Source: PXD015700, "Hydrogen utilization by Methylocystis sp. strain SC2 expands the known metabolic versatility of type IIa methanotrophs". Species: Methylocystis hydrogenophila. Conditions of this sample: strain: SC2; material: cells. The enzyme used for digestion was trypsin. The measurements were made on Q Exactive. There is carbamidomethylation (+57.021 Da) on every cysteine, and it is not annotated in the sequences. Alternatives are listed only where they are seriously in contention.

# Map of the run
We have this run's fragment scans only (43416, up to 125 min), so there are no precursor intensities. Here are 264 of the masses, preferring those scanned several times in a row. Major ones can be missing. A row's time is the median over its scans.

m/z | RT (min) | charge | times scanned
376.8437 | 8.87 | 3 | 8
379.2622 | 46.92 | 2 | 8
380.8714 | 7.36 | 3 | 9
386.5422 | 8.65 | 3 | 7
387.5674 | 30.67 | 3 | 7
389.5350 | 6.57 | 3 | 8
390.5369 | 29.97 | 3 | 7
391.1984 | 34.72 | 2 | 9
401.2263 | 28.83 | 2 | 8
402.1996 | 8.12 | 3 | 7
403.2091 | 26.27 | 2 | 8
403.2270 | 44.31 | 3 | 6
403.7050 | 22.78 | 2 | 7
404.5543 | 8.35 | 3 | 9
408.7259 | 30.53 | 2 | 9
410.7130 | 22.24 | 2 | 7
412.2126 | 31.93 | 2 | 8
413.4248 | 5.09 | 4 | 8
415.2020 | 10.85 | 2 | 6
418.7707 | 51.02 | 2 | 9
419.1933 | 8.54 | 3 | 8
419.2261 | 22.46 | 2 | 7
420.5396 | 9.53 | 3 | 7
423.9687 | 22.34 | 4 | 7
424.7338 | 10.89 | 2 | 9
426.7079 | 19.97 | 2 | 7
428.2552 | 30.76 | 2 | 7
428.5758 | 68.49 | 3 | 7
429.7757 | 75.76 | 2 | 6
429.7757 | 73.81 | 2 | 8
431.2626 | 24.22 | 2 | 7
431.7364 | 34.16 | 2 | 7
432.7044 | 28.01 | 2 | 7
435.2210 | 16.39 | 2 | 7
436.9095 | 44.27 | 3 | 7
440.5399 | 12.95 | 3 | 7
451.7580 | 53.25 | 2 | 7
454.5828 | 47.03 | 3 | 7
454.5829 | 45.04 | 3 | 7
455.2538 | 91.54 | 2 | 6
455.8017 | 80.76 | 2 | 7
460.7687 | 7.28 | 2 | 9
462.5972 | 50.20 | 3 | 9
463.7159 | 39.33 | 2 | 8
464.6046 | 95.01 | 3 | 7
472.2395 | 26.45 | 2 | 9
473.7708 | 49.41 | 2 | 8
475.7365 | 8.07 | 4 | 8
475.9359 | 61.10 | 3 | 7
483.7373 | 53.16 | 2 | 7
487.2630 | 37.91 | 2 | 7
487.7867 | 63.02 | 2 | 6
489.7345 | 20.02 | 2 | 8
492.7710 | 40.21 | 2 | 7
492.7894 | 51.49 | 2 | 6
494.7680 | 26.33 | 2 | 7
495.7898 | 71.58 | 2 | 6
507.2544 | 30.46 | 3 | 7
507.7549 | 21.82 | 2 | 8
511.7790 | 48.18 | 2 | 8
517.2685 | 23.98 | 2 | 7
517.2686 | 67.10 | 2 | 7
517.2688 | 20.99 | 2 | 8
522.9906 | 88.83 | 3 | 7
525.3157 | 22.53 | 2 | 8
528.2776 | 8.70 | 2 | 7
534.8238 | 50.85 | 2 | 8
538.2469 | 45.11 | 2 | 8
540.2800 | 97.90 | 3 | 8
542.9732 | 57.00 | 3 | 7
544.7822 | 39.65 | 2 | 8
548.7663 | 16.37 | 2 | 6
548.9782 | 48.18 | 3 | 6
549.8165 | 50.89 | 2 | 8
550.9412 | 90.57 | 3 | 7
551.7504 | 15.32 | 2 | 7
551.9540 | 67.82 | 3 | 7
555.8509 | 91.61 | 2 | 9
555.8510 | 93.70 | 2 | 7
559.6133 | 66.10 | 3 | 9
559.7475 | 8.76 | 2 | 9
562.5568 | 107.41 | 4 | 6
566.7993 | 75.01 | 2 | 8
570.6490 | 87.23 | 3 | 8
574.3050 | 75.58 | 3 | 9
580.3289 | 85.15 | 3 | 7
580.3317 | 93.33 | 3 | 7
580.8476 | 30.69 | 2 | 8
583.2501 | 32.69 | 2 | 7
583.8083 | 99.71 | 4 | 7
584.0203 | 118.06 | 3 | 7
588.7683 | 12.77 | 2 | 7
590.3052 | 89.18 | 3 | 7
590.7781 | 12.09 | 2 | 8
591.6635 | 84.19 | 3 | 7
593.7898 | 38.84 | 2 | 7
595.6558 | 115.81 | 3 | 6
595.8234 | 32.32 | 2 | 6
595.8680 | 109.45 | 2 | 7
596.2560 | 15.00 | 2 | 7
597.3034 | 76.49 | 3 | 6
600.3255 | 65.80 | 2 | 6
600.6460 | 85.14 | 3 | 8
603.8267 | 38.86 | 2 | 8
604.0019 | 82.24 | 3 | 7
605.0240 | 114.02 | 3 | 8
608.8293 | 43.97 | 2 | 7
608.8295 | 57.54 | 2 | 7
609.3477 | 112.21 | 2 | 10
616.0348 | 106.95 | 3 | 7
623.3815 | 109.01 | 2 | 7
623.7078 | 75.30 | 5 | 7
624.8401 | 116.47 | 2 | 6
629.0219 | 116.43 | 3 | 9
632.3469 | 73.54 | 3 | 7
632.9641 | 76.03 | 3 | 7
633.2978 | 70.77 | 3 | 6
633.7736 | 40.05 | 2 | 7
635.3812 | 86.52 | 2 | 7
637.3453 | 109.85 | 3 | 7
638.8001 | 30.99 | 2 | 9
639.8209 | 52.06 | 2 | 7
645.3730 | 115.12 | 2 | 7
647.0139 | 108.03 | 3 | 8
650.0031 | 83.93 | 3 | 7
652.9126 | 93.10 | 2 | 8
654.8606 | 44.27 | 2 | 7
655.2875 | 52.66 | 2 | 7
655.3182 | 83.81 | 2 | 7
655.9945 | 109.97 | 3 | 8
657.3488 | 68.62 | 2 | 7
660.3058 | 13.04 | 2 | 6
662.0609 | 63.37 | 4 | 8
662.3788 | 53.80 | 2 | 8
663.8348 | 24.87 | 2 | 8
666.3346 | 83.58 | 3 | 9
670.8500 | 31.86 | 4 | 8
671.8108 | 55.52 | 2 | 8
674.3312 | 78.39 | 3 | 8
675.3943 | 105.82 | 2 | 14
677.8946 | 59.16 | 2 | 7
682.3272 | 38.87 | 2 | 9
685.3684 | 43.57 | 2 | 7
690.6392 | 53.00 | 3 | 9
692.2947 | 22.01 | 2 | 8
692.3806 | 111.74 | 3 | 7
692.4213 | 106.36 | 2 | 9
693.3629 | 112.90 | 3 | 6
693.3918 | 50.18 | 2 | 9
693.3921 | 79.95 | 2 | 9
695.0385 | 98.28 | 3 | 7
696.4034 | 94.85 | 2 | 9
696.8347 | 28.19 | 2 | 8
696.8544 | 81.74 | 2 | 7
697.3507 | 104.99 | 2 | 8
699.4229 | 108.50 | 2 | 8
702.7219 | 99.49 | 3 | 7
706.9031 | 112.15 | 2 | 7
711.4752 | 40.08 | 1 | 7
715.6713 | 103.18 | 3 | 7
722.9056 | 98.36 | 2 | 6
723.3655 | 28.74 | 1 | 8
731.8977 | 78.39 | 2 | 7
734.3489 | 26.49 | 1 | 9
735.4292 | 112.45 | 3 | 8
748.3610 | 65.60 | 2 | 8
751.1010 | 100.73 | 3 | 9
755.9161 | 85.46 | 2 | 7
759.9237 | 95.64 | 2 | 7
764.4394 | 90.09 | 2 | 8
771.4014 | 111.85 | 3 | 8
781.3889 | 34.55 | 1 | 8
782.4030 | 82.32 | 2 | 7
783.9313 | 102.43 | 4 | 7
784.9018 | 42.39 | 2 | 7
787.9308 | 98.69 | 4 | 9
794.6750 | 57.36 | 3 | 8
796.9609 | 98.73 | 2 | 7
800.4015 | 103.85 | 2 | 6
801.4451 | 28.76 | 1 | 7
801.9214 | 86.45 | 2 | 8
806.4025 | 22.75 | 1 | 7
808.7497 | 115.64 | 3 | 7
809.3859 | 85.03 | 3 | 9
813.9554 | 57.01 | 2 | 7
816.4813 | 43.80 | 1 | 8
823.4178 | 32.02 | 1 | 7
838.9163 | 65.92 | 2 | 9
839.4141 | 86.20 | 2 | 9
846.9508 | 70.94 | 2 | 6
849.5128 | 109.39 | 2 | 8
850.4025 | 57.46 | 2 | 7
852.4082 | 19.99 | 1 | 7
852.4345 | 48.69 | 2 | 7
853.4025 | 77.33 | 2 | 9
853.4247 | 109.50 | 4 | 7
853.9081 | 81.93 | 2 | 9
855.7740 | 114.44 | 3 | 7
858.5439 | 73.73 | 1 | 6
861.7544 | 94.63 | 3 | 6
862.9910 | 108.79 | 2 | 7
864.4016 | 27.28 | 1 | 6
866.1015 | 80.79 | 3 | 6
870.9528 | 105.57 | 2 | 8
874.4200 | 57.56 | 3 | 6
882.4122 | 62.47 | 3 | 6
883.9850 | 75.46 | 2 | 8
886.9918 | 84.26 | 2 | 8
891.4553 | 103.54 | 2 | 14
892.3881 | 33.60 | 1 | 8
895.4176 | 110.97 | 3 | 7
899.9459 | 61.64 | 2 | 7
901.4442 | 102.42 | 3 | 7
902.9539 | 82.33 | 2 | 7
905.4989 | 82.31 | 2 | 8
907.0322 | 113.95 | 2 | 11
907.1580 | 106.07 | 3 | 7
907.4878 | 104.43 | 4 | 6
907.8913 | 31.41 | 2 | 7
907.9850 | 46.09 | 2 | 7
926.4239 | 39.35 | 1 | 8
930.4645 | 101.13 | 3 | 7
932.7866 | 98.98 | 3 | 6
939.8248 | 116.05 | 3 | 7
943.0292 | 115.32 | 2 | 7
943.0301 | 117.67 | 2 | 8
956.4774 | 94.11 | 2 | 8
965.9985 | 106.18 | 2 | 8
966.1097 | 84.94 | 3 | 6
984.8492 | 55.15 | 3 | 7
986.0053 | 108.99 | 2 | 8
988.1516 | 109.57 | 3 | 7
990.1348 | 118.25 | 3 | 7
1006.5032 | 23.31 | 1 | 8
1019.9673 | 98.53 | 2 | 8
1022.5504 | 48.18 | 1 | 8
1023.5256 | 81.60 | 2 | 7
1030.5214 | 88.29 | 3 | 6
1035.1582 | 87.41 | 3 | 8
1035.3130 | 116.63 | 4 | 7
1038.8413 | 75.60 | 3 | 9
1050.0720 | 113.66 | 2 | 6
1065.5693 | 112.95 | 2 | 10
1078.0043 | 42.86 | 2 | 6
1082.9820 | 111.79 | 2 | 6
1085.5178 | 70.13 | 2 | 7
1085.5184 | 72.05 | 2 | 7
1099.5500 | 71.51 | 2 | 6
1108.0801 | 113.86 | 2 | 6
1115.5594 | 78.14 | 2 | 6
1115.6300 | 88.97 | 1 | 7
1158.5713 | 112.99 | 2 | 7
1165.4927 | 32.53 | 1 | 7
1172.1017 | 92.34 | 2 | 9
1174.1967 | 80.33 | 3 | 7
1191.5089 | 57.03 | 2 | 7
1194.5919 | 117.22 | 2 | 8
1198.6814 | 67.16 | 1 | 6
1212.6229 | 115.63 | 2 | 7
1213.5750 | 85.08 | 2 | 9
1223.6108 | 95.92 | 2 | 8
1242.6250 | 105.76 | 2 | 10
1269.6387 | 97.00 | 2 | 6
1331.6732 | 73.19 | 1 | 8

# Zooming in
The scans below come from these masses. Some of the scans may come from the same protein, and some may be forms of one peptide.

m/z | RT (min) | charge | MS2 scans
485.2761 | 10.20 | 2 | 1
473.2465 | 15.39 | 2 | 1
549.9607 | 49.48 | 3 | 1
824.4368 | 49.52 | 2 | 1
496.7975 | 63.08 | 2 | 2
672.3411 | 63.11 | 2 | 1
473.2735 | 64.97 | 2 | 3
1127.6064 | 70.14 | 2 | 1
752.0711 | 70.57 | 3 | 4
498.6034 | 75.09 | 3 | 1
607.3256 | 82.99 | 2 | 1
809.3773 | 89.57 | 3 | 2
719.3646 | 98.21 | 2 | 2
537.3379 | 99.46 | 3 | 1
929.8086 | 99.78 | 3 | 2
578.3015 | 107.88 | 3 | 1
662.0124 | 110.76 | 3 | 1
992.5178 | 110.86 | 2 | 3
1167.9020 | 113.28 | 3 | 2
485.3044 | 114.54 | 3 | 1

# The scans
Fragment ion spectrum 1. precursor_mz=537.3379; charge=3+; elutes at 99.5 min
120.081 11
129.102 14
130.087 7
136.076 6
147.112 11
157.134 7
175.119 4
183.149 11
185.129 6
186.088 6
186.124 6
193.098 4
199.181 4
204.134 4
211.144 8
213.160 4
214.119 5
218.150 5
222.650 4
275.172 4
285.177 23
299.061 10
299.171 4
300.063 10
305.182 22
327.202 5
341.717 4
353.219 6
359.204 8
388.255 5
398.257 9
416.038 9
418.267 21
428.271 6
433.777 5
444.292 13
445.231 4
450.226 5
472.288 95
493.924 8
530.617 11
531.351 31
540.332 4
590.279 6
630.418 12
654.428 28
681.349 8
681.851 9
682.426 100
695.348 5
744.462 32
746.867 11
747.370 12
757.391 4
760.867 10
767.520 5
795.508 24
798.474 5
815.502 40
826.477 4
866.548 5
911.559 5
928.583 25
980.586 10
Best candidate: RTTIPILANVLLSAK
How sure: high
Identified fragments:
120.081 11 none
129.102 14 y1-H2O
130.087 7 y1-NH3
136.076 6 none
147.112 11 y1
157.134 7 internal LA-CO
175.119 4 none
183.149 11 internal IP-CO
185.129 6 internal LA
186.088 6 internal AN
186.124 6 internal NV-CO
193.098 4 none
199.181 4 none
204.134 4 none
211.144 8 internal IP
213.160 4 internal VL
214.119 5 internal NV
218.150 5 y2
222.650 4 none
275.172 4 none
285.177 23 b5++
299.061 10 none
299.171 4 internal LAN
300.063 10 none
305.182 22 y3
327.202 5 internal NVL
341.717 4 b6++
353.219 6 none
359.204 8 b3
388.255 5 none
398.257 9 b7++
416.038 9 none
418.267 21 y4
428.271 6 none
433.777 5 b8++
444.292 13 a4
445.231 4 none
450.226 5 none
472.288 95 b4
493.924 8 none
530.617 11 none
531.351 31 y5
540.332 4 b10++
590.279 6 none
630.418 12 y6
654.428 28 a6
681.349 8 none
681.851 9 none
682.426 100 b6
695.348 5 none
744.462 32 y7
746.867 11 none
747.370 12 none
757.391 4 none
760.867 10 none
767.520 5 a7
795.508 24 b7
798.474 5 y8-NH3
815.502 40 y8
826.477 4 none
866.548 5 b8
911.559 5 y9-NH3
928.583 25 y9
980.586 10 b9

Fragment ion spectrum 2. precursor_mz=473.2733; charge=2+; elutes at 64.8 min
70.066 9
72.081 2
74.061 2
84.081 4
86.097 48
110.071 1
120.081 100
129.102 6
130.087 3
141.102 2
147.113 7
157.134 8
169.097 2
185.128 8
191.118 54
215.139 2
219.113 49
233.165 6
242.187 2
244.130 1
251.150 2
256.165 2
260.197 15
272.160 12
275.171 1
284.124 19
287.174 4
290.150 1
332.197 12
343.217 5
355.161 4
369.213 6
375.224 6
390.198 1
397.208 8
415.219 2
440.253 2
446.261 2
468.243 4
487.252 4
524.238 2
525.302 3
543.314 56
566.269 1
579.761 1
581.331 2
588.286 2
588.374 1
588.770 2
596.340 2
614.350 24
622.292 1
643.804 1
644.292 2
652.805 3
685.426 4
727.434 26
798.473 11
Best candidate: FALAPADLK
How sure: high
Identified fragments:
70.066 9 P immonium
72.081 2 none
74.061 2 none
84.081 4 K-NH3 immonium
86.097 48 L/I immonium
110.071 1 none
120.081 100 F immonium
129.102 6 y1-H2O
130.087 3 y1-NH3
141.102 2 internal AP-CO
147.113 7 y1
157.134 8 internal AL-CO
169.097 2 internal AP
185.128 8 internal AL
191.118 54 a2
215.139 2 none
219.113 49 b2
233.165 6 none
242.187 2 y2-H2O
244.130 1 none
251.150 2 none
256.165 2 internal ALA
260.197 15 y2
272.160 12 y5++
275.171 1 none
284.124 19 internal PAD
287.174 4 none
290.150 1 none
332.197 12 b3
343.217 5 none
355.161 4 internal APAD
369.213 6 none
375.224 6 y3
390.198 1 none
397.208 8 internal PADL
415.219 2 none
440.253 2 none
446.261 2 y4
468.243 4 none
487.252 4 none
524.238 2 none
525.302 3 y5-H2O
543.314 56 y5
566.269 1 none
579.761 1 none
581.331 2 none
588.286 2 none
588.374 1 none
588.770 2 none
596.340 2 y6-H2O
614.350 24 y6
622.292 1 none
643.804 1 none
644.292 2 none
652.805 3 none
685.426 4 none
727.434 26 y7
798.473 11 y8

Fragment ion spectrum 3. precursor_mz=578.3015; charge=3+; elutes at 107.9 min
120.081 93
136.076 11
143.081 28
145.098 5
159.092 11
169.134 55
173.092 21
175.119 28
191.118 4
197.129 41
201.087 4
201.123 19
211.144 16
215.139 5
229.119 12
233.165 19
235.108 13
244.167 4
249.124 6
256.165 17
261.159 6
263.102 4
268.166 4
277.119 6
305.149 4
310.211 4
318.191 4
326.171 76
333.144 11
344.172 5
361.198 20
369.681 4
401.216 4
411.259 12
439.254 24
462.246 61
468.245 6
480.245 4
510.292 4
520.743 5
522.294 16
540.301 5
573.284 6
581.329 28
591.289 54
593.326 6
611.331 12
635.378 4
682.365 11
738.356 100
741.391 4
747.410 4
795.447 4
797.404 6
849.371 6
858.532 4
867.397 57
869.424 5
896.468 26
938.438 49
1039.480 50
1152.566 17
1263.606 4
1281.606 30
Best candidate: AALPVEITAEFETWR
How sure: high
Identified fragments:
120.081 93 F immonium
136.076 11 none
143.081 28 b2
145.098 5 internal TA-CO
159.092 11 W immonium
169.134 55 internal PV-CO
173.092 21 internal TA
175.119 28 y1
191.118 4 none
197.129 41 internal PV
201.087 4 internal AE
201.123 19 internal VE-CO
211.144 16 internal LP
215.139 5 internal IT
229.119 12 internal VE
233.165 19 none
235.108 13 none
244.167 4 none
249.124 6 internal EF-CO
256.165 17 b3
261.159 6 none
263.102 4 none
268.166 4 none
277.119 6 internal EF
305.149 4 none
310.211 4 internal LPV
318.191 4 none
326.171 76 internal PVE
333.144 11 none
344.172 5 y2-NH3
361.198 20 y2
369.681 4 y5++
401.216 4 none
411.259 12 none
439.254 24 internal LPVE
462.246 61 y3
468.245 6 none
480.245 4 none
510.292 4 none
520.743 5 none
522.294 16 none
540.301 5 internal PVEIT
573.284 6 none
581.329 28 b6
591.289 54 y4
593.326 6 none
611.331 12 none
635.378 4 none
682.365 11 none
738.356 100 y5
741.391 4 none
747.410 4 none
795.447 4 none
797.404 6 none
849.371 6 none
858.532 4 none
867.397 57 y6
869.424 5 none
896.468 26 none
938.438 49 y7
1039.480 50 y8
1152.566 17 y9
1263.606 4 y10-H2O
1281.606 30 y10

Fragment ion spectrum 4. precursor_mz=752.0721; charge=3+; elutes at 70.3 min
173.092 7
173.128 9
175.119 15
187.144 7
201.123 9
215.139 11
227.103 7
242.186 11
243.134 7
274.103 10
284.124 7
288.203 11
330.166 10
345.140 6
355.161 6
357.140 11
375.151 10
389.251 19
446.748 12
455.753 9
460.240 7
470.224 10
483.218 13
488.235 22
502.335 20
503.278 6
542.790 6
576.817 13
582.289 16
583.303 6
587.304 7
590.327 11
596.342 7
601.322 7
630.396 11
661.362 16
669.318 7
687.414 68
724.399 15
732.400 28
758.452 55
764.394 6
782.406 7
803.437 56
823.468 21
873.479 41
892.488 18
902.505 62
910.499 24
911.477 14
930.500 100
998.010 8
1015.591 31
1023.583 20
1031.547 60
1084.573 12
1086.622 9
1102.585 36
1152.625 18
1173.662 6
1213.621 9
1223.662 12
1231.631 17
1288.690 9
Best candidate: KLPEGAQVSLEATGDAGQLTLR
How sure: high
Identified fragments:
173.092 7 internal AT
173.128 9 internal SL-CO
175.119 15 y1
187.144 7 internal LT-CO
201.123 9 internal SL
215.139 11 internal LT
227.103 7 internal PE
242.186 11 b2
243.134 7 internal LE
274.103 10 internal TGD
284.124 7 internal PEG
288.203 11 y2
330.166 10 internal SLE
345.140 6 internal ATGD
355.161 6 internal PEGA
357.140 11 none
375.151 10 none
389.251 19 y3
446.748 12 b9-H2O++
455.753 9 b9++
460.240 7 none
470.224 10 none
483.218 13 internal PEGAQ
488.235 22 none
502.335 20 y4
503.278 6 none
542.790 6 y11-H2O++
576.817 13 b11++
582.289 16 internal PEGAQV
583.303 6 none
587.304 7 none
590.327 11 none
596.342 7 b6
601.322 7 none
630.396 11 y5
661.362 16 none
669.318 7 none
687.414 68 y6
724.399 15 b7
732.400 28 none
758.452 55 y7
764.394 6 none
782.406 7 none
803.437 56 none
823.468 21 b8
873.479 41 y8
892.488 18 b9-H2O
902.505 62 none
910.499 24 b9
911.477 14 none
930.500 100 y9
998.010 8 y20-H2O++
1015.591 31 none
1023.583 20 b10
1031.547 60 y10
1084.573 12 y11-H2O
1086.622 9 none
1102.585 36 y11
1152.625 18 b11
1173.662 6 none
1213.621 9 y12-H2O
1223.662 12 b12
1231.631 17 y12
1288.690 9 none

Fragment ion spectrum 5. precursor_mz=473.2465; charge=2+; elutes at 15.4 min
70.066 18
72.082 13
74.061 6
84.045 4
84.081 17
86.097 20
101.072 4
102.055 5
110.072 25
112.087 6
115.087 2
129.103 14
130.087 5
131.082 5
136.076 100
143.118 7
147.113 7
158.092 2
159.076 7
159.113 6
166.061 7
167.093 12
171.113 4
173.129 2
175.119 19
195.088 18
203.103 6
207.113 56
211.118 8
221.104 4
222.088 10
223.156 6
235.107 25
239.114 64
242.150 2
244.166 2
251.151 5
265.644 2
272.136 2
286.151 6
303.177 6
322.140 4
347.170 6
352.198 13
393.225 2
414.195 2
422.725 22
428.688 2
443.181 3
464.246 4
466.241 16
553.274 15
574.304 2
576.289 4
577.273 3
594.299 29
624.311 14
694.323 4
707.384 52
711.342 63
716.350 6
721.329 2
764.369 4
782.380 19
Best candidate: THIQYAGR
How sure: high
Identified fragments:
70.066 18 none
72.082 13 none
74.061 6 a1
84.045 4 Q-NH3 immonium
84.081 17 none
86.097 20 L/I immonium
101.072 4 Q immonium
102.055 5 none
110.072 25 H immonium
112.087 6 R-NH3 immonium
115.087 2 none
129.103 14 none
130.087 5 none
131.082 5 none
136.076 100 Y immonium
143.118 7 none
147.113 7 none
158.092 2 y1-NH3
159.076 7 none
159.113 6 none
166.061 7 none
167.093 12 none
171.113 4 none
173.129 2 none
175.119 19 y1
195.088 18 none
203.103 6 none
207.113 56 internal YA-CO
211.118 8 a2
221.104 4 b2-H2O
222.088 10 none
223.156 6 internal HI-CO
235.107 25 internal YA
239.114 64 b2
242.150 2 internal IQ
244.166 2 none
251.151 5 internal HI
265.644 2 none
272.136 2 none
286.151 6 y3-NH3
303.177 6 y3
322.140 4 none
347.170 6 none
352.198 13 b3
393.225 2 none
414.195 2 none
422.725 22 y7++
428.688 2 none
443.181 3 none
464.246 4 p-H2O++
466.241 16 y4
553.274 15 none
574.304 2 none
576.289 4 none
577.273 3 y5-NH3
594.299 29 y5
624.311 14 none
694.323 4 none
707.384 52 y6
711.342 63 none
716.350 6 none
721.329 2 none
764.369 4 none
782.380 19 none

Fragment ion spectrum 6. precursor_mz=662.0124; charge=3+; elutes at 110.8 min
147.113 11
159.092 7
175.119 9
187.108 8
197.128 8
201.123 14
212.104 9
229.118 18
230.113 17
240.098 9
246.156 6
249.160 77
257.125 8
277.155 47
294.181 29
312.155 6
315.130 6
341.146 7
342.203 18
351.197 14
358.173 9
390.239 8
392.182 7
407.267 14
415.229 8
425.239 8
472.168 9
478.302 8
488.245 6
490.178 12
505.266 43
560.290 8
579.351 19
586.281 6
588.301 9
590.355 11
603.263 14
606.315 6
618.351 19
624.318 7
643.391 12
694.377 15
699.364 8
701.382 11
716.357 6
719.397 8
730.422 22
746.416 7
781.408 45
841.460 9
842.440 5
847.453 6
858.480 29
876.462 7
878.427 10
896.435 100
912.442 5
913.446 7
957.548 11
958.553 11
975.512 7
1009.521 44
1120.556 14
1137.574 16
Best candidate: YLLDITQQLDSDTALFK
How sure: high
Identified fragments:
147.113 11 y1
159.092 7 none
175.119 9 none
187.108 8 none
197.128 8 none
201.123 14 internal LD-CO
212.104 9 internal TQ-H2O
229.118 18 internal LD
230.113 17 internal TQ
240.098 9 none
246.156 6 none
249.160 77 a2
257.125 8 internal QQ
277.155 47 b2
294.181 29 y2
312.155 6 none
315.130 6 none
341.146 7 none
342.203 18 internal LLD
351.197 14 none
358.173 9 internal TQQ
390.239 8 b3
392.182 7 none
407.267 14 y3
415.229 8 none
425.239 8 none
472.168 9 none
478.302 8 y4
488.245 6 none
490.178 12 none
505.266 43 b4
560.290 8 y10-H2O++
579.351 19 y5
586.281 6 none
588.301 9 none
590.355 11 a5
603.263 14 none
606.315 6 none
618.351 19 b5
624.318 7 y11-H2O++
643.391 12 none
694.377 15 y6
699.364 8 none
701.382 11 b6-H2O
716.357 6 none
719.397 8 b6
730.422 22 none
746.416 7 none
781.408 45 y7
841.460 9 none
842.440 5 none
847.453 6 b7
858.480 29 none
876.462 7 none
878.427 10 y8-H2O
896.435 100 y8
912.442 5 none
913.446 7 none
957.548 11 none
958.553 11 none
975.512 7 b8
1009.521 44 y9
1120.556 14 y10-NH3
1137.574 16 y10

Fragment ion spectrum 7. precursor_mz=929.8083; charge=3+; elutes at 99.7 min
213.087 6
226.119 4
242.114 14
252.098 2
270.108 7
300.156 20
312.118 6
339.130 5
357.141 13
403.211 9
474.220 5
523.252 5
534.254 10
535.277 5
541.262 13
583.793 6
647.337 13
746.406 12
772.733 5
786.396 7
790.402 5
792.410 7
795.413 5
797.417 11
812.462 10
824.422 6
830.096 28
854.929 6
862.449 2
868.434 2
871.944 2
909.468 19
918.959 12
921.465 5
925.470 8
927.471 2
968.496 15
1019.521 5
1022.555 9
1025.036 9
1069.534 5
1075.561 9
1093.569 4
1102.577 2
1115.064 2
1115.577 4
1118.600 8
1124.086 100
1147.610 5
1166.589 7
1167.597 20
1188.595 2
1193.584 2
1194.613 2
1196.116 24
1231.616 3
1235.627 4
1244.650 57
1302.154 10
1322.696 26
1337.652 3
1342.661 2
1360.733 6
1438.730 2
Best candidate: LADPGSPTLVQDRDGATALYVLMPMR
How sure: high
Identified fragments:
213.087 6 internal DP
226.119 4 none
242.114 14 internal PGS
252.098 2 none
270.108 7 internal DPG
300.156 20 b3
312.118 6 none
339.130 5 none
357.141 13 internal DPGS
403.211 9 y3
474.220 5 none
523.252 5 b6-H2O
534.254 10 y4
535.277 5 none
541.262 13 b6
583.793 6 none
647.337 13 y5
746.406 12 y6
772.733 5 none
786.396 7 none
790.402 5 none
792.410 7 none
795.413 5 none
797.417 11 y14++
812.462 10 none
824.422 6 none
830.096 28 y23+++
854.929 6 y15++
862.449 2 none
868.434 2 y24+++
871.944 2 none
909.468 19 y7
918.959 12 y16++
921.465 5 none
925.470 8 none
927.471 2 none
968.496 15 y17++
1019.521 5 none
1022.555 9 y8
1025.036 9 y18++
1069.534 5 none
1075.561 9 y19++
1093.569 4 none
1102.577 2 none
1115.064 2 none
1115.577 4 y20-NH3++
1118.600 8 none
1124.086 100 y20++
1147.610 5 none
1166.589 7 none
1167.597 20 y21++
1188.595 2 none
1193.584 2 none
1194.613 2 none
1196.116 24 y22++
1231.616 3 none
1235.627 4 y23-H2O++
1244.650 57 y23++
1302.154 10 y24++
1322.696 26 y12
1337.652 3 none
1342.661 2 none
1360.733 6 none
1438.730 2 none

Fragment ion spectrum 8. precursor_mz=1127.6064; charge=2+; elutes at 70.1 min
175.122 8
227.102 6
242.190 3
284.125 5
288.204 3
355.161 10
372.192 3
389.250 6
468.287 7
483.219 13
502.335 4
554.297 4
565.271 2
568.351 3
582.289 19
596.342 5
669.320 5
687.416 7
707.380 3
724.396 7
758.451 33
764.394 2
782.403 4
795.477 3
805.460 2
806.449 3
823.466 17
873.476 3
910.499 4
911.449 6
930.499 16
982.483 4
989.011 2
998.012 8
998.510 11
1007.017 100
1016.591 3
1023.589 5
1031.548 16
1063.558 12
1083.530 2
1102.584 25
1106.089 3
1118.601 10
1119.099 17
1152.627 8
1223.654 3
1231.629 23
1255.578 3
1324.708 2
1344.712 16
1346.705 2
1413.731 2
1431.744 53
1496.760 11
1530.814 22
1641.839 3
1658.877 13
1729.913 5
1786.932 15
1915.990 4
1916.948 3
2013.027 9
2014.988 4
The same neutral mass as scan 4, in a different charge state and at about the same time. Shared peaks include scan 4's y4, y6, y7, y8, y9, y10, y11 and y12.
Best candidate: KLPEGAQVSLEATGDAGQLTLR
How sure: high
Identified fragments:
175.122 8 y1
227.102 6 internal PE
242.190 3 none
284.125 5 internal PEG
288.204 3 y2
355.161 10 internal PEGA
372.192 3 none
389.250 6 y3
468.287 7 b4
483.219 13 internal PEGAQ
502.335 4 y4
554.297 4 none
565.271 2 none
568.351 3 none
582.289 19 internal PEGAQV
596.342 5 b6
669.320 5 none
687.416 7 y6
707.380 3 none
724.396 7 b7
758.451 33 y7
764.394 2 none
782.403 4 none
795.477 3 a8
805.460 2 b8-H2O
806.449 3 b8-NH3
823.466 17 b8
873.476 3 y8
910.499 4 b9
911.449 6 none
930.499 16 y9
982.483 4 none
989.011 2 none
998.012 8 y20-H2O++
998.510 11 y20-NH3++
1007.017 100 y20++
1016.591 3 none
1023.589 5 b10
1031.548 16 y10
1063.558 12 y21++
1083.530 2 none
1102.584 25 y11
1106.089 3 none
1118.601 10 p-H2O++
1119.099 17 p-NH3++
1152.627 8 b11
1223.654 3 b12
1231.629 23 y12
1255.578 3 none
1324.708 2 b13
1344.712 16 y13
1346.705 2 none
1413.731 2 y14-H2O
1431.744 53 y14
1496.760 11 b15
1530.814 22 y15
1641.839 3 y16-NH3
1658.877 13 y16
1729.913 5 y17
1786.932 15 y18
1915.990 4 y19
1916.948 3 none
2013.027 9 y20
2014.988 4 none

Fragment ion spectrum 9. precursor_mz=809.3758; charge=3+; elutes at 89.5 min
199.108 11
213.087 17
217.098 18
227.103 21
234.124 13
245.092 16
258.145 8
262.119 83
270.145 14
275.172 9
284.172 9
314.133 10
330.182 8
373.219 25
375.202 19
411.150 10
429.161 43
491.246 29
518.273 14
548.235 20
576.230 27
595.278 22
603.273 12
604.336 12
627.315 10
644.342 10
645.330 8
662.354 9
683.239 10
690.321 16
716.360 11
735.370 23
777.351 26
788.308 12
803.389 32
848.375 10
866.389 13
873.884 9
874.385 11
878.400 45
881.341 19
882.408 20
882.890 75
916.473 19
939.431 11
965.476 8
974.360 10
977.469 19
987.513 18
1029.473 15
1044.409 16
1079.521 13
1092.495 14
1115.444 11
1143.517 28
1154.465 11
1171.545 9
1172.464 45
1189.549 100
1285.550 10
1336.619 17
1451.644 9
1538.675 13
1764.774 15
Best candidate: FNLSSLPESDFPDVTSGDFSHK
How sure: high
Identified fragments:
199.108 11 none
213.087 17 internal PD
217.098 18 none
227.103 21 internal PE
234.124 13 a2
245.092 16 b2-NH3
258.145 8 none
262.119 83 b2
270.145 14 none
275.172 9 none
284.172 9 y2
314.133 10 internal PES
330.182 8 none
373.219 25 none
375.202 19 b3
411.150 10 none
429.161 43 internal PESD
491.246 29 none
518.273 14 y4
548.235 20 none
576.230 27 internal PESDF
595.278 22 y11++
603.273 12 none
604.336 12 none
627.315 10 none
644.342 10 b6-H2O
645.330 8 b6-NH3
662.354 9 b6
683.239 10 none
690.321 16 y6
716.360 11 none
735.370 23 none
777.351 26 y7
788.308 12 none
803.389 32 none
848.375 10 none
866.389 13 none
873.884 9 y16-H2O++
874.385 11 y16-H2O++ 13C
878.400 45 y8
881.341 19 none
882.408 20 none
882.890 75 y16++
916.473 19 none
939.431 11 y17++
965.476 8 none
974.360 10 none
977.469 19 y9
987.513 18 none
1029.473 15 none
1044.409 16 none
1079.521 13 none
1092.495 14 y10
1115.444 11 none
1143.517 28 none
1154.465 11 none
1171.545 9 y11-H2O
1172.464 45 none
1189.549 100 y11
1285.550 10 none
1336.619 17 y12
1451.644 9 y13
1538.675 13 y14
1764.774 15 y16
Another precursor seems to contribute: TPHDEWDYAGINFM(ox)MLSEQK (3+, m/z 810.02): b2 199.108, y2 275.172, y4 491.246, y6 735.370, b7 881.341, y7 882.408, y8 1029.473, b8 1044.409, b9 1115.444, y9 1143.517, b10 1172.464, b11 1285.550

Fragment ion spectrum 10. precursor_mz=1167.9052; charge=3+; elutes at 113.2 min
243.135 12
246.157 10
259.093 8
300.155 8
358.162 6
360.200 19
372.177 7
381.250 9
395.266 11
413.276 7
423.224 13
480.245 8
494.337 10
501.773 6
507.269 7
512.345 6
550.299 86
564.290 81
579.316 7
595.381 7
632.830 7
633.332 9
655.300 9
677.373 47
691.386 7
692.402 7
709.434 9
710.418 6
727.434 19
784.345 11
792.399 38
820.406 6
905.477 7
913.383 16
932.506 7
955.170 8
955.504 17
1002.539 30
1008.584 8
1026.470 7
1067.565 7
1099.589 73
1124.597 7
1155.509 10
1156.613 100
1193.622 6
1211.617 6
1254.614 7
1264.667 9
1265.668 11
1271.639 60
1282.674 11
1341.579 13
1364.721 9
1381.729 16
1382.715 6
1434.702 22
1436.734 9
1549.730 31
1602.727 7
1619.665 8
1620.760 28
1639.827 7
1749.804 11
Best candidate: LVLSVTNPDQGSAVEELEADYDGPPLDIGFNAR
How sure: high
Identified fragments:
243.135 12 internal EL
246.157 10 y2
259.093 8 internal EE
300.155 8 internal AVE
358.162 6 internal VEE
360.200 19 y3
372.177 7 internal EEL
381.250 9 none
395.266 11 b4-H2O
413.276 7 b4
423.224 13 internal PPLD
480.245 8 none
494.337 10 b5-H2O
501.773 6 y9++
507.269 7 y4
512.345 6 b5
550.299 86 y10++
564.290 81 y5
579.316 7 none
595.381 7 b6-H2O
632.830 7 none
633.332 9 none
655.300 9 none
677.373 47 y6
691.386 7 none
692.402 7 none
709.434 9 none
710.418 6 none
727.434 19 b7
784.345 11 none
792.399 38 y7
820.406 6 none
905.477 7 y8
913.383 16 none
932.506 7 none
955.170 8 none
955.504 17 none
1002.539 30 y9
1008.584 8 none
1026.470 7 none
1067.565 7 b10
1099.589 73 y10
1124.597 7 b11
1155.509 10 none
1156.613 100 y11
1193.622 6 b12-H2O
1211.617 6 b12
1254.614 7 y12-NH3
1264.667 9 none
1265.668 11 none
1271.639 60 y12
1282.674 11 b13
1341.579 13 none
1364.721 9 none
1381.729 16 b14
1382.715 6 none
1434.702 22 y13
1436.734 9 none
1549.730 31 y14
1602.727 7 none
1619.665 8 none
1620.760 28 y15
1639.827 7 b16
1749.804 11 y16

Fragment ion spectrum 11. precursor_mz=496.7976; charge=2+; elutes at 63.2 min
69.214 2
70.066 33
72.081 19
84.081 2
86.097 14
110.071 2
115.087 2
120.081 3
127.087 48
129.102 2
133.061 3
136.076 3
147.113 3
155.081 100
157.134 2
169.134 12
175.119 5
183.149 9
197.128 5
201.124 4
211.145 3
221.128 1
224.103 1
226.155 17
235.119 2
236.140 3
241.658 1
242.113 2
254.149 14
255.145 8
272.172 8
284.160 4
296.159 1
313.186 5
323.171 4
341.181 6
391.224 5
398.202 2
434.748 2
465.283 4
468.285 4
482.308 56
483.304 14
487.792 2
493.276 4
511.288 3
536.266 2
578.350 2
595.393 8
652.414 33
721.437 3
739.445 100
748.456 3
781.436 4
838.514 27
Best candidate: GPVSGLPLPR
How sure: high
Identified fragments:
69.214 2 none
70.066 33 P immonium
72.081 19 V immonium
84.081 2 none
86.097 14 L/I immonium
110.071 2 none
115.087 2 none
120.081 3 none
127.087 48 a2
129.102 2 none
133.061 3 none
136.076 3 none
147.113 3 none
155.081 100 b2
157.134 2 none
169.134 12 internal PV-CO
175.119 5 y1
183.149 9 internal LP-CO
197.128 5 internal PV
201.124 4 none
211.145 3 internal LP
221.128 1 none
224.103 1 none
226.155 17 a3
235.119 2 none
236.140 3 b3-H2O
241.658 1 none
242.113 2 none
254.149 14 b3
255.145 8 y2-NH3
272.172 8 y2
284.160 4 internal PVS
296.159 1 none
313.186 5 a4
323.171 4 b4-H2O
341.181 6 b4
391.224 5 none
398.202 2 b5
434.748 2 none
465.283 4 y4-NH3
468.285 4 y9++
482.308 56 y4
483.304 14 none
487.792 2 p-H2O++
493.276 4 b6-H2O
511.288 3 b6
536.266 2 none
578.350 2 none
595.393 8 y5
652.414 33 y6
721.437 3 none
739.445 100 y7
748.456 3 none
781.436 4 none
838.514 27 y8

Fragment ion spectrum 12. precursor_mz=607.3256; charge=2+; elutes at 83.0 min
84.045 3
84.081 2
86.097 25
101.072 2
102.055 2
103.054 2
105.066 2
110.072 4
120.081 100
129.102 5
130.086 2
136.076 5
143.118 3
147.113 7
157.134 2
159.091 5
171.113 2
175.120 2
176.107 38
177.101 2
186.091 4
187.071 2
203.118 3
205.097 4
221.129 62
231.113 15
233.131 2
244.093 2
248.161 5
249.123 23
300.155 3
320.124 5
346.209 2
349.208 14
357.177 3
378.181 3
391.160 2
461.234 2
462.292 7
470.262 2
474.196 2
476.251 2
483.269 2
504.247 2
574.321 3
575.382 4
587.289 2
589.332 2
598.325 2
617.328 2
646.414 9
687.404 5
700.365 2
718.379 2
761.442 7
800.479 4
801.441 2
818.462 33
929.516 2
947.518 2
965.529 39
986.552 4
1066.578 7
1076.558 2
Best candidate: FTFGDALLTTK
How sure: high
Identified fragments:
84.045 3 none
84.081 2 K-NH3 immonium
86.097 25 L/I immonium
101.072 2 none
102.055 2 none
103.054 2 none
105.066 2 none
110.072 4 none
120.081 100 F immonium
129.102 5 y1-H2O
130.086 2 y1-NH3
136.076 5 none
143.118 3 none
147.113 7 y1
157.134 2 none
159.091 5 none
171.113 2 none
175.120 2 none
176.107 38 none
177.101 2 internal FG-CO
186.091 4 none
187.071 2 internal DA
203.118 3 none
205.097 4 internal FG
221.129 62 a2
231.113 15 b2-H2O
233.131 2 none
244.093 2 internal GDA
248.161 5 y2
249.123 23 b2
300.155 3 internal DAL
320.124 5 internal FGD
346.209 2 none
349.208 14 y3
357.177 3 internal GDAL
378.181 3 b3-H2O
391.160 2 internal FGDA
461.234 2 none
462.292 7 y4
470.262 2 none
474.196 2 none
476.251 2 none
483.269 2 y9++
504.247 2 none
574.321 3 none
575.382 4 y5
587.289 2 none
589.332 2 none
598.325 2 p-H2O++
617.328 2 none
646.414 9 y6
687.404 5 none
700.365 2 none
718.379 2 none
761.442 7 y7
800.479 4 none
801.441 2 y8-NH3
818.462 33 y8
929.516 2 none
947.518 2 y9-H2O
965.529 39 y9
986.552 4 none
1066.578 7 y10
1076.558 2 none

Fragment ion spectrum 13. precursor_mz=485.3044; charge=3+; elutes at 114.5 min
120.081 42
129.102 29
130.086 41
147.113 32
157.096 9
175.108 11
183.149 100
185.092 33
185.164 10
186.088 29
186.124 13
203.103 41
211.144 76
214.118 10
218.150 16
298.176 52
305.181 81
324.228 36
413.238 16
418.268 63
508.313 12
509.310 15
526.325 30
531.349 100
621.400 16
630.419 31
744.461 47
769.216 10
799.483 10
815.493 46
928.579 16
Relative to scan 1, this peptide measures about 156.10 Da lighter. The peaks in common include that scan's y2, y3, y4, y5, y6, y7, y8 and y9. Moved by the same mass: that scan's b3 to 203.103 (b2 here), b6 to 526.325 (b5 here).
Best candidate: TTIPILANVLLSAK
How sure: high
Identified fragments:
120.081 42 none
129.102 29 y1-H2O
130.086 41 y1-NH3
147.113 32 y1
157.096 9 none
175.108 11 a2
183.149 100 internal IP-CO
185.092 33 b2-H2O
185.164 10 none
186.088 29 internal AN
186.124 13 internal NV-CO
203.103 41 b2
211.144 76 internal IP
214.118 10 internal NV
218.150 16 y2
298.176 52 b3-H2O
305.181 81 y3
324.228 36 internal IPI
413.238 16 b4
418.268 63 y4
508.313 12 b5-H2O
509.310 15 internal PILAN
526.325 30 b5
531.349 100 y5
621.400 16 b6-H2O
630.419 31 y6
744.461 47 y7
769.216 10 none
799.483 10 none
815.493 46 y8
928.579 16 y9

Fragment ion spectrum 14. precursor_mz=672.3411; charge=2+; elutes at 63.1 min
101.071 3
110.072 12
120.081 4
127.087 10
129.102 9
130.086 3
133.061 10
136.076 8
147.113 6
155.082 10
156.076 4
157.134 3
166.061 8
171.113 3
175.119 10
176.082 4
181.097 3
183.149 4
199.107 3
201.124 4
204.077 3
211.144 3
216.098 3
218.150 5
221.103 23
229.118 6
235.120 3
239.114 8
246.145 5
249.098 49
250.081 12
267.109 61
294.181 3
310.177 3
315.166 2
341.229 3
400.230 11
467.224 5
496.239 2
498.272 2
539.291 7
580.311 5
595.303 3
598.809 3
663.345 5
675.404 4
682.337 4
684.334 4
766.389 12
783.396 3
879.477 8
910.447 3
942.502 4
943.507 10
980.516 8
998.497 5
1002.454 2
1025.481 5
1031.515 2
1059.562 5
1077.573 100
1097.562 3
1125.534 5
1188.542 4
Best candidate: EHPTLWIYER
How sure: high
Identified fragments:
101.071 3 none
110.072 12 H immonium
120.081 4 none
127.087 10 none
129.102 9 none
130.086 3 none
133.061 10 none
136.076 8 Y immonium
147.113 6 none
155.082 10 none
156.076 4 none
157.134 3 none
166.061 8 none
171.113 3 internal PT-CO
175.119 10 y1
176.082 4 none
181.097 3 internal PT-H2O
183.149 4 none
199.107 3 internal PT
201.124 4 none
204.077 3 none
211.144 3 none
216.098 3 none
218.150 5 none
221.103 23 none
229.118 6 none
235.120 3 internal HP
239.114 8 a2
246.145 5 none
249.098 49 b2-H2O
250.081 12 none
267.109 61 b2
294.181 3 none
310.177 3 none
315.166 2 none
341.229 3 none
400.230 11 none
467.224 5 y3
496.239 2 none
498.272 2 internal PTLW
539.291 7 y8++
580.311 5 y4
595.303 3 none
598.809 3 y9-H2O++
663.345 5 none
675.404 4 none
682.337 4 none
684.334 4 none
766.389 12 y5
783.396 3 none
879.477 8 y6
910.447 3 none
942.502 4 none
943.507 10 none
980.516 8 y7
998.497 5 none
1002.454 2 none
1025.481 5 none
1031.515 2 none
1059.562 5 y8-H2O
1077.573 100 y8
1097.562 3 none
1125.534 5 none
1188.542 4 none

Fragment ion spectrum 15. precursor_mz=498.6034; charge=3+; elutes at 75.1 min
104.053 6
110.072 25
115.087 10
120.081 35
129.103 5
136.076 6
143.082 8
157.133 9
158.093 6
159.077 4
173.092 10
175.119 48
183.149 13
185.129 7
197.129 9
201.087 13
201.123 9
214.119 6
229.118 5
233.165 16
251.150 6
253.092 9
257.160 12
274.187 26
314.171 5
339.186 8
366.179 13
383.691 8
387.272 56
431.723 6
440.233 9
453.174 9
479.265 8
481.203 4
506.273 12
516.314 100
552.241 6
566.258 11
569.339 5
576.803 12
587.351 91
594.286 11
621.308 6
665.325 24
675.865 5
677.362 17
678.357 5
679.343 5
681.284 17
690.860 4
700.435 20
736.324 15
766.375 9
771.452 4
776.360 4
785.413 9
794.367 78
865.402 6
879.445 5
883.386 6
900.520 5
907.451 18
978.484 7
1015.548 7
Best candidate: LDIHDAELAE(me)VVR
How sure: low
Identified fragments:
104.053 6 none
110.072 25 H immonium
115.087 10 none
120.081 35 none
129.103 5 none
136.076 6 none
143.082 8 none
157.133 9 internal LA-CO
158.093 6 y1-NH3
159.077 4 none
173.092 10 internal AE-CO
175.119 48 y1
183.149 13 none
185.129 7 internal LA
197.129 9 none
201.087 13 internal AE
201.123 9 a2
214.119 6 none
229.118 5 b2
233.165 16 none
251.150 6 internal IH
253.092 9 internal HD
257.160 12 y2-NH3
274.187 26 y2
314.171 5 internal AEL
339.186 8 none
366.179 13 internal DIH
383.691 8 none
387.272 56 none
431.723 6 none
440.233 9 none
453.174 9 internal HDAE
479.265 8 b4
481.203 4 internal DIHD
506.273 12 none
516.314 100 y4
552.241 6 none
566.258 11 none
569.339 5 y5-H2O
576.803 12 y10++
587.351 91 y5
594.286 11 b5
621.308 6 none
665.325 24 b6
675.865 5 none
677.362 17 none
678.357 5 none
679.343 5 none
681.284 17 none
690.860 4 y12++
700.435 20 y6
736.324 15 none
766.375 9 a7
771.452 4 none
776.360 4 b7-H2O
785.413 9 none
794.367 78 b7
865.402 6 none
879.445 5 none
883.386 6 none
900.520 5 y8
907.451 18 b8
978.484 7 b9
1015.548 7 y9

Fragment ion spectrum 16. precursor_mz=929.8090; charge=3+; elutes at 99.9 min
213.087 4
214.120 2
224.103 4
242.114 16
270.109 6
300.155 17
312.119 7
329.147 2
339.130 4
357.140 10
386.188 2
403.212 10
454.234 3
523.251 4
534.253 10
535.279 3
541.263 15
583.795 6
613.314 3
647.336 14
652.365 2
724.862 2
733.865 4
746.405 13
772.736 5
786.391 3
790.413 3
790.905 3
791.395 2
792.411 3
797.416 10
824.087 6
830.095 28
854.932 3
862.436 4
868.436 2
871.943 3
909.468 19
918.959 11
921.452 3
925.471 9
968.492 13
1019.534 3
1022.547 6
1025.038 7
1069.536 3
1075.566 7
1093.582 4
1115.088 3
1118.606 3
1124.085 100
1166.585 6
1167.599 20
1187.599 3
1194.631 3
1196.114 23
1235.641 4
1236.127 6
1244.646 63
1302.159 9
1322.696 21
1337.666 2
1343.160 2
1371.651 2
The same precursor as scan 7 and at about the same time. Recurring here: that scan's y19++, y20++, y21++, y22++, y23++, y23+++, y24++ and y24+++.
Best candidate: LADPGSPTLVQDRDGATALYVLMPMR
How sure: high
Identified fragments:
213.087 4 internal DP
214.120 2 none
224.103 4 internal PGS-H2O
242.114 16 internal PGS
270.109 6 internal DPG
300.155 17 b3
312.119 7 none
329.147 2 none
339.130 4 none
357.140 10 internal DPGS
386.188 2 y3-NH3
403.212 10 y3
454.234 3 b5
523.251 4 b6-H2O
534.253 10 y4
535.279 3 none
541.263 15 b6
583.795 6 none
613.314 3 none
647.336 14 y5
652.365 2 none
724.862 2 b14-NH3++
733.865 4 none
746.405 13 y6
772.736 5 none
786.391 3 none
790.413 3 none
790.905 3 none
791.395 2 none
792.411 3 none
797.416 10 y14++
824.087 6 none
830.095 28 y23+++
854.932 3 y15++
862.436 4 none
868.436 2 y24+++
871.943 3 none
909.468 19 y7
918.959 11 y16++
921.452 3 none
925.471 9 none
968.492 13 y17++
1019.534 3 none
1022.547 6 y8
1025.038 7 y18++
1069.536 3 none
1075.566 7 y19++
1093.582 4 y9
1115.088 3 y20-H2O++
1118.606 3 none
1124.085 100 y20++
1166.585 6 none
1167.599 20 y21++
1187.599 3 y22-NH3++
1194.631 3 y10
1196.114 23 y22++
1235.641 4 y23-H2O++
1236.127 6 y23-NH3++
1244.646 63 y23++
1302.159 9 y24++
1322.696 21 y12
1337.666 2 y25++
1343.160 2 none
1371.651 2 none

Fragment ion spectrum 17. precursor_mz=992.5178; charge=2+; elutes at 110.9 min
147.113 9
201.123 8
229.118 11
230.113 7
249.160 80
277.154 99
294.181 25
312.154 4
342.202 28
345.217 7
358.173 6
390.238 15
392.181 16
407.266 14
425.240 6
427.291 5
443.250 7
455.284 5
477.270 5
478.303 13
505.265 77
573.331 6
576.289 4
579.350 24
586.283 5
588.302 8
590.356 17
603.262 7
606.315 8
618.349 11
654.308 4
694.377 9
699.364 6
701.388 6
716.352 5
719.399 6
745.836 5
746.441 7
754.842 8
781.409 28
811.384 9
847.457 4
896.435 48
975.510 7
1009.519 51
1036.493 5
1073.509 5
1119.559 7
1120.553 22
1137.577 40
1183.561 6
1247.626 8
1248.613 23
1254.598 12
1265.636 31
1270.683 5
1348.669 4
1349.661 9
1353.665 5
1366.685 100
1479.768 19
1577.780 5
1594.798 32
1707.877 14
Same neutral mass as scan 6, at another charge and at about the same time. Recurring here: that scan's y3, y4, y5, y6, y7, y8, y9 and y10.
Best candidate: YLLDITQQLDSDTALFK
How sure: high
Identified fragments:
147.113 9 y1
201.123 8 internal LD-CO
229.118 11 internal LD
230.113 7 internal TQ
249.160 80 a2
277.154 99 b2
294.181 25 y2
312.154 4 none
342.202 28 internal LLD
345.217 7 none
358.173 6 internal TQQ
390.238 15 b3
392.181 16 none
407.266 14 y3
425.240 6 none
427.291 5 none
443.250 7 internal LDIT
455.284 5 internal LLDI
477.270 5 a4
478.303 13 y4
505.265 77 b4
573.331 6 none
576.289 4 none
579.350 24 y5
586.283 5 none
588.302 8 none
590.356 17 a5
603.262 7 none
606.315 8 none
618.349 11 b5
654.308 4 none
694.377 9 y6
699.364 6 none
701.388 6 b6-H2O
716.352 5 none
719.399 6 b6
745.836 5 none
746.441 7 none
754.842 8 none
781.409 28 y7
811.384 9 none
847.457 4 b7
896.435 48 y8
975.510 7 b8
1009.519 51 y9
1036.493 5 none
1073.509 5 none
1119.559 7 y10-H2O
1120.553 22 y10-NH3
1137.577 40 y10
1183.561 6 none
1247.626 8 y11-H2O
1248.613 23 y11-NH3
1254.598 12 none
1265.636 31 y11
1270.683 5 none
1348.669 4 y12-H2O
1349.661 9 y12-NH3
1353.665 5 none
1366.685 100 y12
1479.768 19 y13
1577.780 5 b14
1594.798 32 y14
1707.877 14 y15

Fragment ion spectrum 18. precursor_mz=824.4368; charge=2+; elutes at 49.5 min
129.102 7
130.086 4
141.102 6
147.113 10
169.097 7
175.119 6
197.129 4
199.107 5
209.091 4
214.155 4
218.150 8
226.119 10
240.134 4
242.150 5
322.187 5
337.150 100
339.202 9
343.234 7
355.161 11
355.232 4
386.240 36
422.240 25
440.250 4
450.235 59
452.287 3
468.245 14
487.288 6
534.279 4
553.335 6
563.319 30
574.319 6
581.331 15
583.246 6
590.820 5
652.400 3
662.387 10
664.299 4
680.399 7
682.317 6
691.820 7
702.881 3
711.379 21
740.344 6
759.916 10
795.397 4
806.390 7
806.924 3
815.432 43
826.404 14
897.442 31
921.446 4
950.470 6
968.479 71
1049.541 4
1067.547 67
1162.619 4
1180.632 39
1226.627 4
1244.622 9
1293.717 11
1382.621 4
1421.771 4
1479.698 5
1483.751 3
Best candidate: EPQLLVAADH(ox)ATPAAK
How sure: low
Identified fragments:
129.102 7 y1-H2O
130.086 4 y1-NH3
141.102 6 internal PA-CO
147.113 10 y1
169.097 7 internal PA
175.119 6 none
197.129 4 none
199.107 5 a2
209.091 4 b2-H2O
214.155 4 internal QL-CO
218.150 8 y2
226.119 10 internal PQ
240.134 4 internal PAA
242.150 5 internal QL
322.187 5 none
337.150 100 b3-H2O
339.202 9 internal PQL
343.234 7 none
355.161 11 b3
355.232 4 internal QLL
386.240 36 y4
422.240 25 none
440.250 4 a4
450.235 59 b4-H2O
452.287 3 internal PQLL
468.245 14 b4
487.288 6 y5
534.279 4 y11++
553.335 6 a5
563.319 30 b5-H2O
574.319 6 none
581.331 15 b5
583.246 6 none
590.820 5 y12++
652.400 3 a6
662.387 10 b6-H2O
664.299 4 none
680.399 7 b6
682.317 6 none
691.820 7 none
702.881 3 y14-NH3++
711.379 21 y7
740.344 6 none
759.916 10 y15++
795.397 4 none
806.390 7 none
806.924 3 none
815.432 43 p-H2O++
826.404 14 y8
897.442 31 y9
921.446 4 none
950.470 6 y10-H2O
968.479 71 y10
1049.541 4 y11-H2O
1067.547 67 y11
1162.619 4 y12-H2O
1180.632 39 y12
1226.627 4 none
1244.622 9 b12-H2O
1293.717 11 y13
1382.621 4 none
1421.771 4 y14
1479.698 5 none
1483.751 3 b15-H2O

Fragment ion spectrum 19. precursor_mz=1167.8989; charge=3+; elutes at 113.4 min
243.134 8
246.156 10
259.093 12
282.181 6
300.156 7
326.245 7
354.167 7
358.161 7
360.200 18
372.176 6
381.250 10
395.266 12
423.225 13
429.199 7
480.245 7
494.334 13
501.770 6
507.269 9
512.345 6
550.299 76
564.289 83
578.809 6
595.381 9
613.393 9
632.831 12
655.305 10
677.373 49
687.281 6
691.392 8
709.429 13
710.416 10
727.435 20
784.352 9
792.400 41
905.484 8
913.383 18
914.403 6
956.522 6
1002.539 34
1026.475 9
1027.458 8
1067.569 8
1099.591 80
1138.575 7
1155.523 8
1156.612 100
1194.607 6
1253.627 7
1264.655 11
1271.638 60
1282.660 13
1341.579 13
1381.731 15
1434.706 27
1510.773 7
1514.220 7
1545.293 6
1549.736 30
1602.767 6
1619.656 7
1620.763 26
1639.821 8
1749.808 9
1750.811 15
Same precursor as scan 10 and at about the same time. Recurring here: scan 10's y10, y10++, y11, y12, y13, y14, y15 and y16.
Best candidate: LVLSVTNPDQGSAVEELEADYDGPPLDIGFNAR
How sure: high
Identified fragments:
243.134 8 internal EL
246.156 10 y2
259.093 12 internal EE
282.181 6 none
300.156 7 internal AVE
326.245 7 b3
354.167 7 internal EEL-H2O
358.161 7 internal VEE
360.200 18 y3
372.176 6 internal EEL
381.250 10 none
395.266 12 b4-H2O
423.225 13 internal PPLD
429.199 7 internal AVEE
480.245 7 none
494.334 13 b5-H2O
501.770 6 y9++
507.269 9 y4
512.345 6 b5
550.299 76 y10++
564.289 83 y5
578.809 6 y11++
595.381 9 b6-H2O
613.393 9 b6
632.831 12 none
655.305 10 none
677.373 49 y6
687.281 6 none
691.392 8 none
709.429 13 b7-H2O
710.416 10 b7-NH3
727.435 20 b7
784.352 9 none
792.400 41 y7
905.484 8 y8
913.383 18 none
914.403 6 none
956.522 6 none
1002.539 34 y9
1026.475 9 none
1027.458 8 none
1067.569 8 b10
1099.591 80 y10
1138.575 7 none
1155.523 8 none
1156.612 100 y11
1194.607 6 b12-NH3
1253.627 7 y12-H2O
1264.655 11 b13-H2O
1271.638 60 y12
1282.660 13 b13
1341.579 13 none
1381.731 15 b14
1434.706 27 y13
1510.773 7 b15
1514.220 7 none
1545.293 6 none
1549.736 30 y14
1602.767 6 y15-H2O
1619.656 7 none
1620.763 26 y15
1639.821 8 b16
1749.808 9 y16
1750.811 15 y16 13C

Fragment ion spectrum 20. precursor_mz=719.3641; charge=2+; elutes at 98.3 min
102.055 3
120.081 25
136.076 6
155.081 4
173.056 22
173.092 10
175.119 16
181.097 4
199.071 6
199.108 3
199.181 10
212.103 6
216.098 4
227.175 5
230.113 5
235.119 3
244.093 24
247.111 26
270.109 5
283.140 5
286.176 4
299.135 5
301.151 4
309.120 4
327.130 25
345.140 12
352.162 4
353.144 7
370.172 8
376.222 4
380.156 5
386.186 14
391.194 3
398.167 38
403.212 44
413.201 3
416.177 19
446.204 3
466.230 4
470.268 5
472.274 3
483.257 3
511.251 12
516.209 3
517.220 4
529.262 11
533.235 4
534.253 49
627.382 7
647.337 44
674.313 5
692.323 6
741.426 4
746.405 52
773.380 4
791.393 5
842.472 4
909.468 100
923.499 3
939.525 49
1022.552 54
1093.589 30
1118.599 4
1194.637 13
Compared with scan 7, the neutral mass is about 1349.69 Da lighter. Recurring here: that scan's y3, y4, y5, y6, y7 and y8.
Best candidate: DGATALYVLMPMR
How sure: high
Identified fragments:
102.055 3 none
120.081 25 none
136.076 6 Y immonium
155.081 4 internal AT-H2O
173.056 22 b2
173.092 10 internal AT
175.119 16 y1
181.097 4 none
199.071 6 none
199.108 3 none
199.181 10 none
212.103 6 internal GAT-H2O
216.098 4 a3
227.175 5 none
230.113 5 internal GAT
235.119 3 none
244.093 24 b3
247.111 26 none
270.109 5 none
283.140 5 none
286.176 4 internal TAL
299.135 5 none
301.151 4 internal GATA
309.120 4 none
327.130 25 b4-H2O
345.140 12 b4
352.162 4 none
353.144 7 none
370.172 8 none
376.222 4 internal LYV
380.156 5 none
386.186 14 y3-NH3
391.194 3 none
398.167 38 b5-H2O
403.212 44 y3
413.201 3 none
416.177 19 b5
446.204 3 none
466.230 4 none
470.268 5 none
472.274 3 none
483.257 3 none
511.251 12 b6-H2O
516.209 3 none
517.220 4 none
529.262 11 b6
533.235 4 none
534.253 49 y4
627.382 7 none
647.337 44 y5
674.313 5 b7-H2O
692.323 6 b7
741.426 4 none
746.405 52 y6
773.380 4 b8-H2O
791.393 5 b8
842.472 4 none
909.468 100 y7
923.499 3 none
939.525 49 none
1022.552 54 y8
1093.589 30 y9
1118.599 4 none
1194.637 13 y10

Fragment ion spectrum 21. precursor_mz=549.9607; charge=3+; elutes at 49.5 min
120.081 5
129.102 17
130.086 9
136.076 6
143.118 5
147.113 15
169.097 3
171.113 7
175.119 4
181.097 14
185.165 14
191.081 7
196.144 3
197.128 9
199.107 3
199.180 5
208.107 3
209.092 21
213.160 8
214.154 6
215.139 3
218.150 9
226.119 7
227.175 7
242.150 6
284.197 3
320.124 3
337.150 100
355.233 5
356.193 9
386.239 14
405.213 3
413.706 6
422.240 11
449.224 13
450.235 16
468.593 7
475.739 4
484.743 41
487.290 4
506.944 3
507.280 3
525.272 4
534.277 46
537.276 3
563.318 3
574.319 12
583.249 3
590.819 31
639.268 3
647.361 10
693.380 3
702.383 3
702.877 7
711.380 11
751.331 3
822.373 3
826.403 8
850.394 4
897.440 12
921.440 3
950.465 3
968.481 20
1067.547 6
Best candidate: EPQLLVAADH(ox)ATPAAK
How sure: low
Identified fragments:
120.081 5 none
129.102 17 y1-H2O
130.086 9 y1-NH3
136.076 6 none
143.118 5 internal VA-CO
147.113 15 y1
169.097 3 internal PA
171.113 7 internal VA
175.119 4 none
181.097 14 none
185.165 14 internal LV-CO
191.081 7 none
196.144 3 none
197.128 9 none
199.107 3 a2
199.180 5 internal LL-CO
208.107 3 none
209.092 21 b2-H2O
213.160 8 internal LV
214.154 6 internal QL-CO
215.139 3 none
218.150 9 y2
226.119 7 internal PQ
227.175 7 internal LL
242.150 6 internal QL
284.197 3 internal LVA
320.124 3 none
337.150 100 b3-H2O
355.233 5 internal QLL
356.193 9 y7++
386.239 14 y4
405.213 3 none
413.706 6 y8++
422.240 11 none
449.224 13 y9++
450.235 16 b4-H2O
468.593 7 none
475.739 4 y10-H2O++
484.743 41 y10++
487.290 4 y5
506.944 3 y15+++
507.280 3 y15+++ 13C
525.272 4 y11-H2O++
534.277 46 y11++
537.276 3 none
563.318 3 b5-H2O
574.319 12 none
583.249 3 none
590.819 31 y12++
639.268 3 none
647.361 10 y13++
693.380 3 none
702.383 3 y14-H2O++
702.877 7 y14-NH3++
711.380 11 y7
751.331 3 none
822.373 3 none
826.403 8 y8
850.394 4 none
897.440 12 y9
921.440 3 none
950.465 3 y10-H2O
968.481 20 y10
1067.547 6 y11

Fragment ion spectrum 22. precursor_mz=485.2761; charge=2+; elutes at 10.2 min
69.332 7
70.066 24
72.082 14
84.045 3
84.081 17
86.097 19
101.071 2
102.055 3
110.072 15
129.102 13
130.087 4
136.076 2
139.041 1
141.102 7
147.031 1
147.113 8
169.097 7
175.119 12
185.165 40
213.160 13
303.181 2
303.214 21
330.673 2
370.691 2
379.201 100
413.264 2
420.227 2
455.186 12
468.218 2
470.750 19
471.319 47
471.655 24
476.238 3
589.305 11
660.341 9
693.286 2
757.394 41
Best candidate: VIPAGNDKR
How sure: medium
Identified fragments:
69.332 7 none
70.066 24 P immonium
72.082 14 V immonium
84.045 3 none
84.081 17 K-NH3 immonium
86.097 19 L/I immonium
101.071 2 none
102.055 3 none
110.072 15 none
129.102 13 none
130.087 4 none
136.076 2 none
139.041 1 none
141.102 7 internal PA-CO
147.031 1 none
147.113 8 none
169.097 7 internal PA
175.119 12 y1
185.165 40 a2
213.160 13 b2
303.181 2 none
303.214 21 y2
330.673 2 y6++
370.691 2 y7-NH3++
379.201 100 y7++
413.264 2 none
420.227 2 none
455.186 12 internal PAGND
468.218 2 none
470.750 19 none
471.319 47 none
471.655 24 none
476.238 3 none
589.305 11 y5
660.341 9 y6
693.286 2 none
757.394 41 y7

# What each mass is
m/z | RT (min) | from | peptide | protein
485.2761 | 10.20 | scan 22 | VIPAGNDKR (uncertain) | Beta sliding clamp (A0ABX6EIX3), if the peptide is right
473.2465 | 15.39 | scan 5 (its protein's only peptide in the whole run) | THIQYAGR | glutathione-specific gamma-glutamylcyclotransferase (A0ABX6EFA9) (rests on one peptide)
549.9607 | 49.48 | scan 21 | EPQLLVAADH(ox)ATPAAK (only a guess) | SH3 domain-containing protein (A0ABX6EHV5), if the peptide is right
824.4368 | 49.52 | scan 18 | EPQLLVAADH(ox)ATPAAK (only a guess) | SH3 domain-containing protein (A0ABX6EHV5), if the peptide is right
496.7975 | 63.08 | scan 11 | GPVSGLPLPR | SH3 domain-containing protein (A0ABX6EHV5)
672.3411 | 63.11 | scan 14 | EHPTLWIYER | SH3 domain-containing protein (A0ABX6EHV5)
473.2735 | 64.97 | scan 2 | FALAPADLK | Beta sliding clamp (A0ABX6EIX3)
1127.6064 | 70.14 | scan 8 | KLPEGAQVSLEATGDAGQLTLR | Beta sliding clamp (A0ABX6EIX3)
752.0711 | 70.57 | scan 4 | KLPEGAQVSLEATGDAGQLTLR | Beta sliding clamp (A0ABX6EIX3)
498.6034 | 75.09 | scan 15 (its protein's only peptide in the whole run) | LDIHDAELAE(me)VVR (uncertain) | glutathione-specific gamma-glutamylcyclotransferase (A0ABX6EFA9), if the peptide is right (rests on one peptide)
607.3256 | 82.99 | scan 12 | FTFGDALLTTK | Beta sliding clamp (A0ABX6EIX3)
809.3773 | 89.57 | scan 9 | FNLSSLPESDFPDVTSGDFSHK | Beta sliding clamp (A0ABX6EIX3)
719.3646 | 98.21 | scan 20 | DGATALYVLMPMR | Beta sliding clamp (A0ABX6EIX3)
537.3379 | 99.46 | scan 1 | RTTIPILANVLLSAK | Beta sliding clamp (A0ABX6EIX3)
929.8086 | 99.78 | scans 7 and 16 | LADPGSPTLVQDRDGATALYVLMPMR | Beta sliding clamp (A0ABX6EIX3)
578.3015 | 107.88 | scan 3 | AALPVEITAEFETWR | a variant or close relative of SH3 domain-containing protein (A0ABX6EHV5)
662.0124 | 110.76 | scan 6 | YLLDITQQLDSDTALFK | Beta sliding clamp (A0ABX6EIX3)
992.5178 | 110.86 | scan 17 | YLLDITQQLDSDTALFK | Beta sliding clamp (A0ABX6EIX3)
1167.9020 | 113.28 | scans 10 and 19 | LVLSVTNPDQGSAVEELEADYDGPPLDIGFNAR | Beta sliding clamp (A0ABX6EIX3)
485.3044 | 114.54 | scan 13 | TTIPILANVLLSAK | Beta sliding clamp (A0ABX6EIX3)

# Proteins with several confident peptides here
- Scans 1, 2, 4, 6, 7, 8, 9, 10, 12, 13, 16, 17, 19 and 20: 10 peptides of Beta sliding clamp (F7D13_08615, A0ABX6EIX3, Methylocystis rosea). These scans cover residues 24-38, 80-101, 107-137, 231-241 and 296-371 of its 372 residues. Scan 22 may belong here too.
- Scans 3, 11 and 14: 3 peptides of SH3 domain-containing protein (F7D13_10085, A0ABX6EHV5, Methylocystis rosea) or of its close relatives. Scans 18 and 21 may belong here too.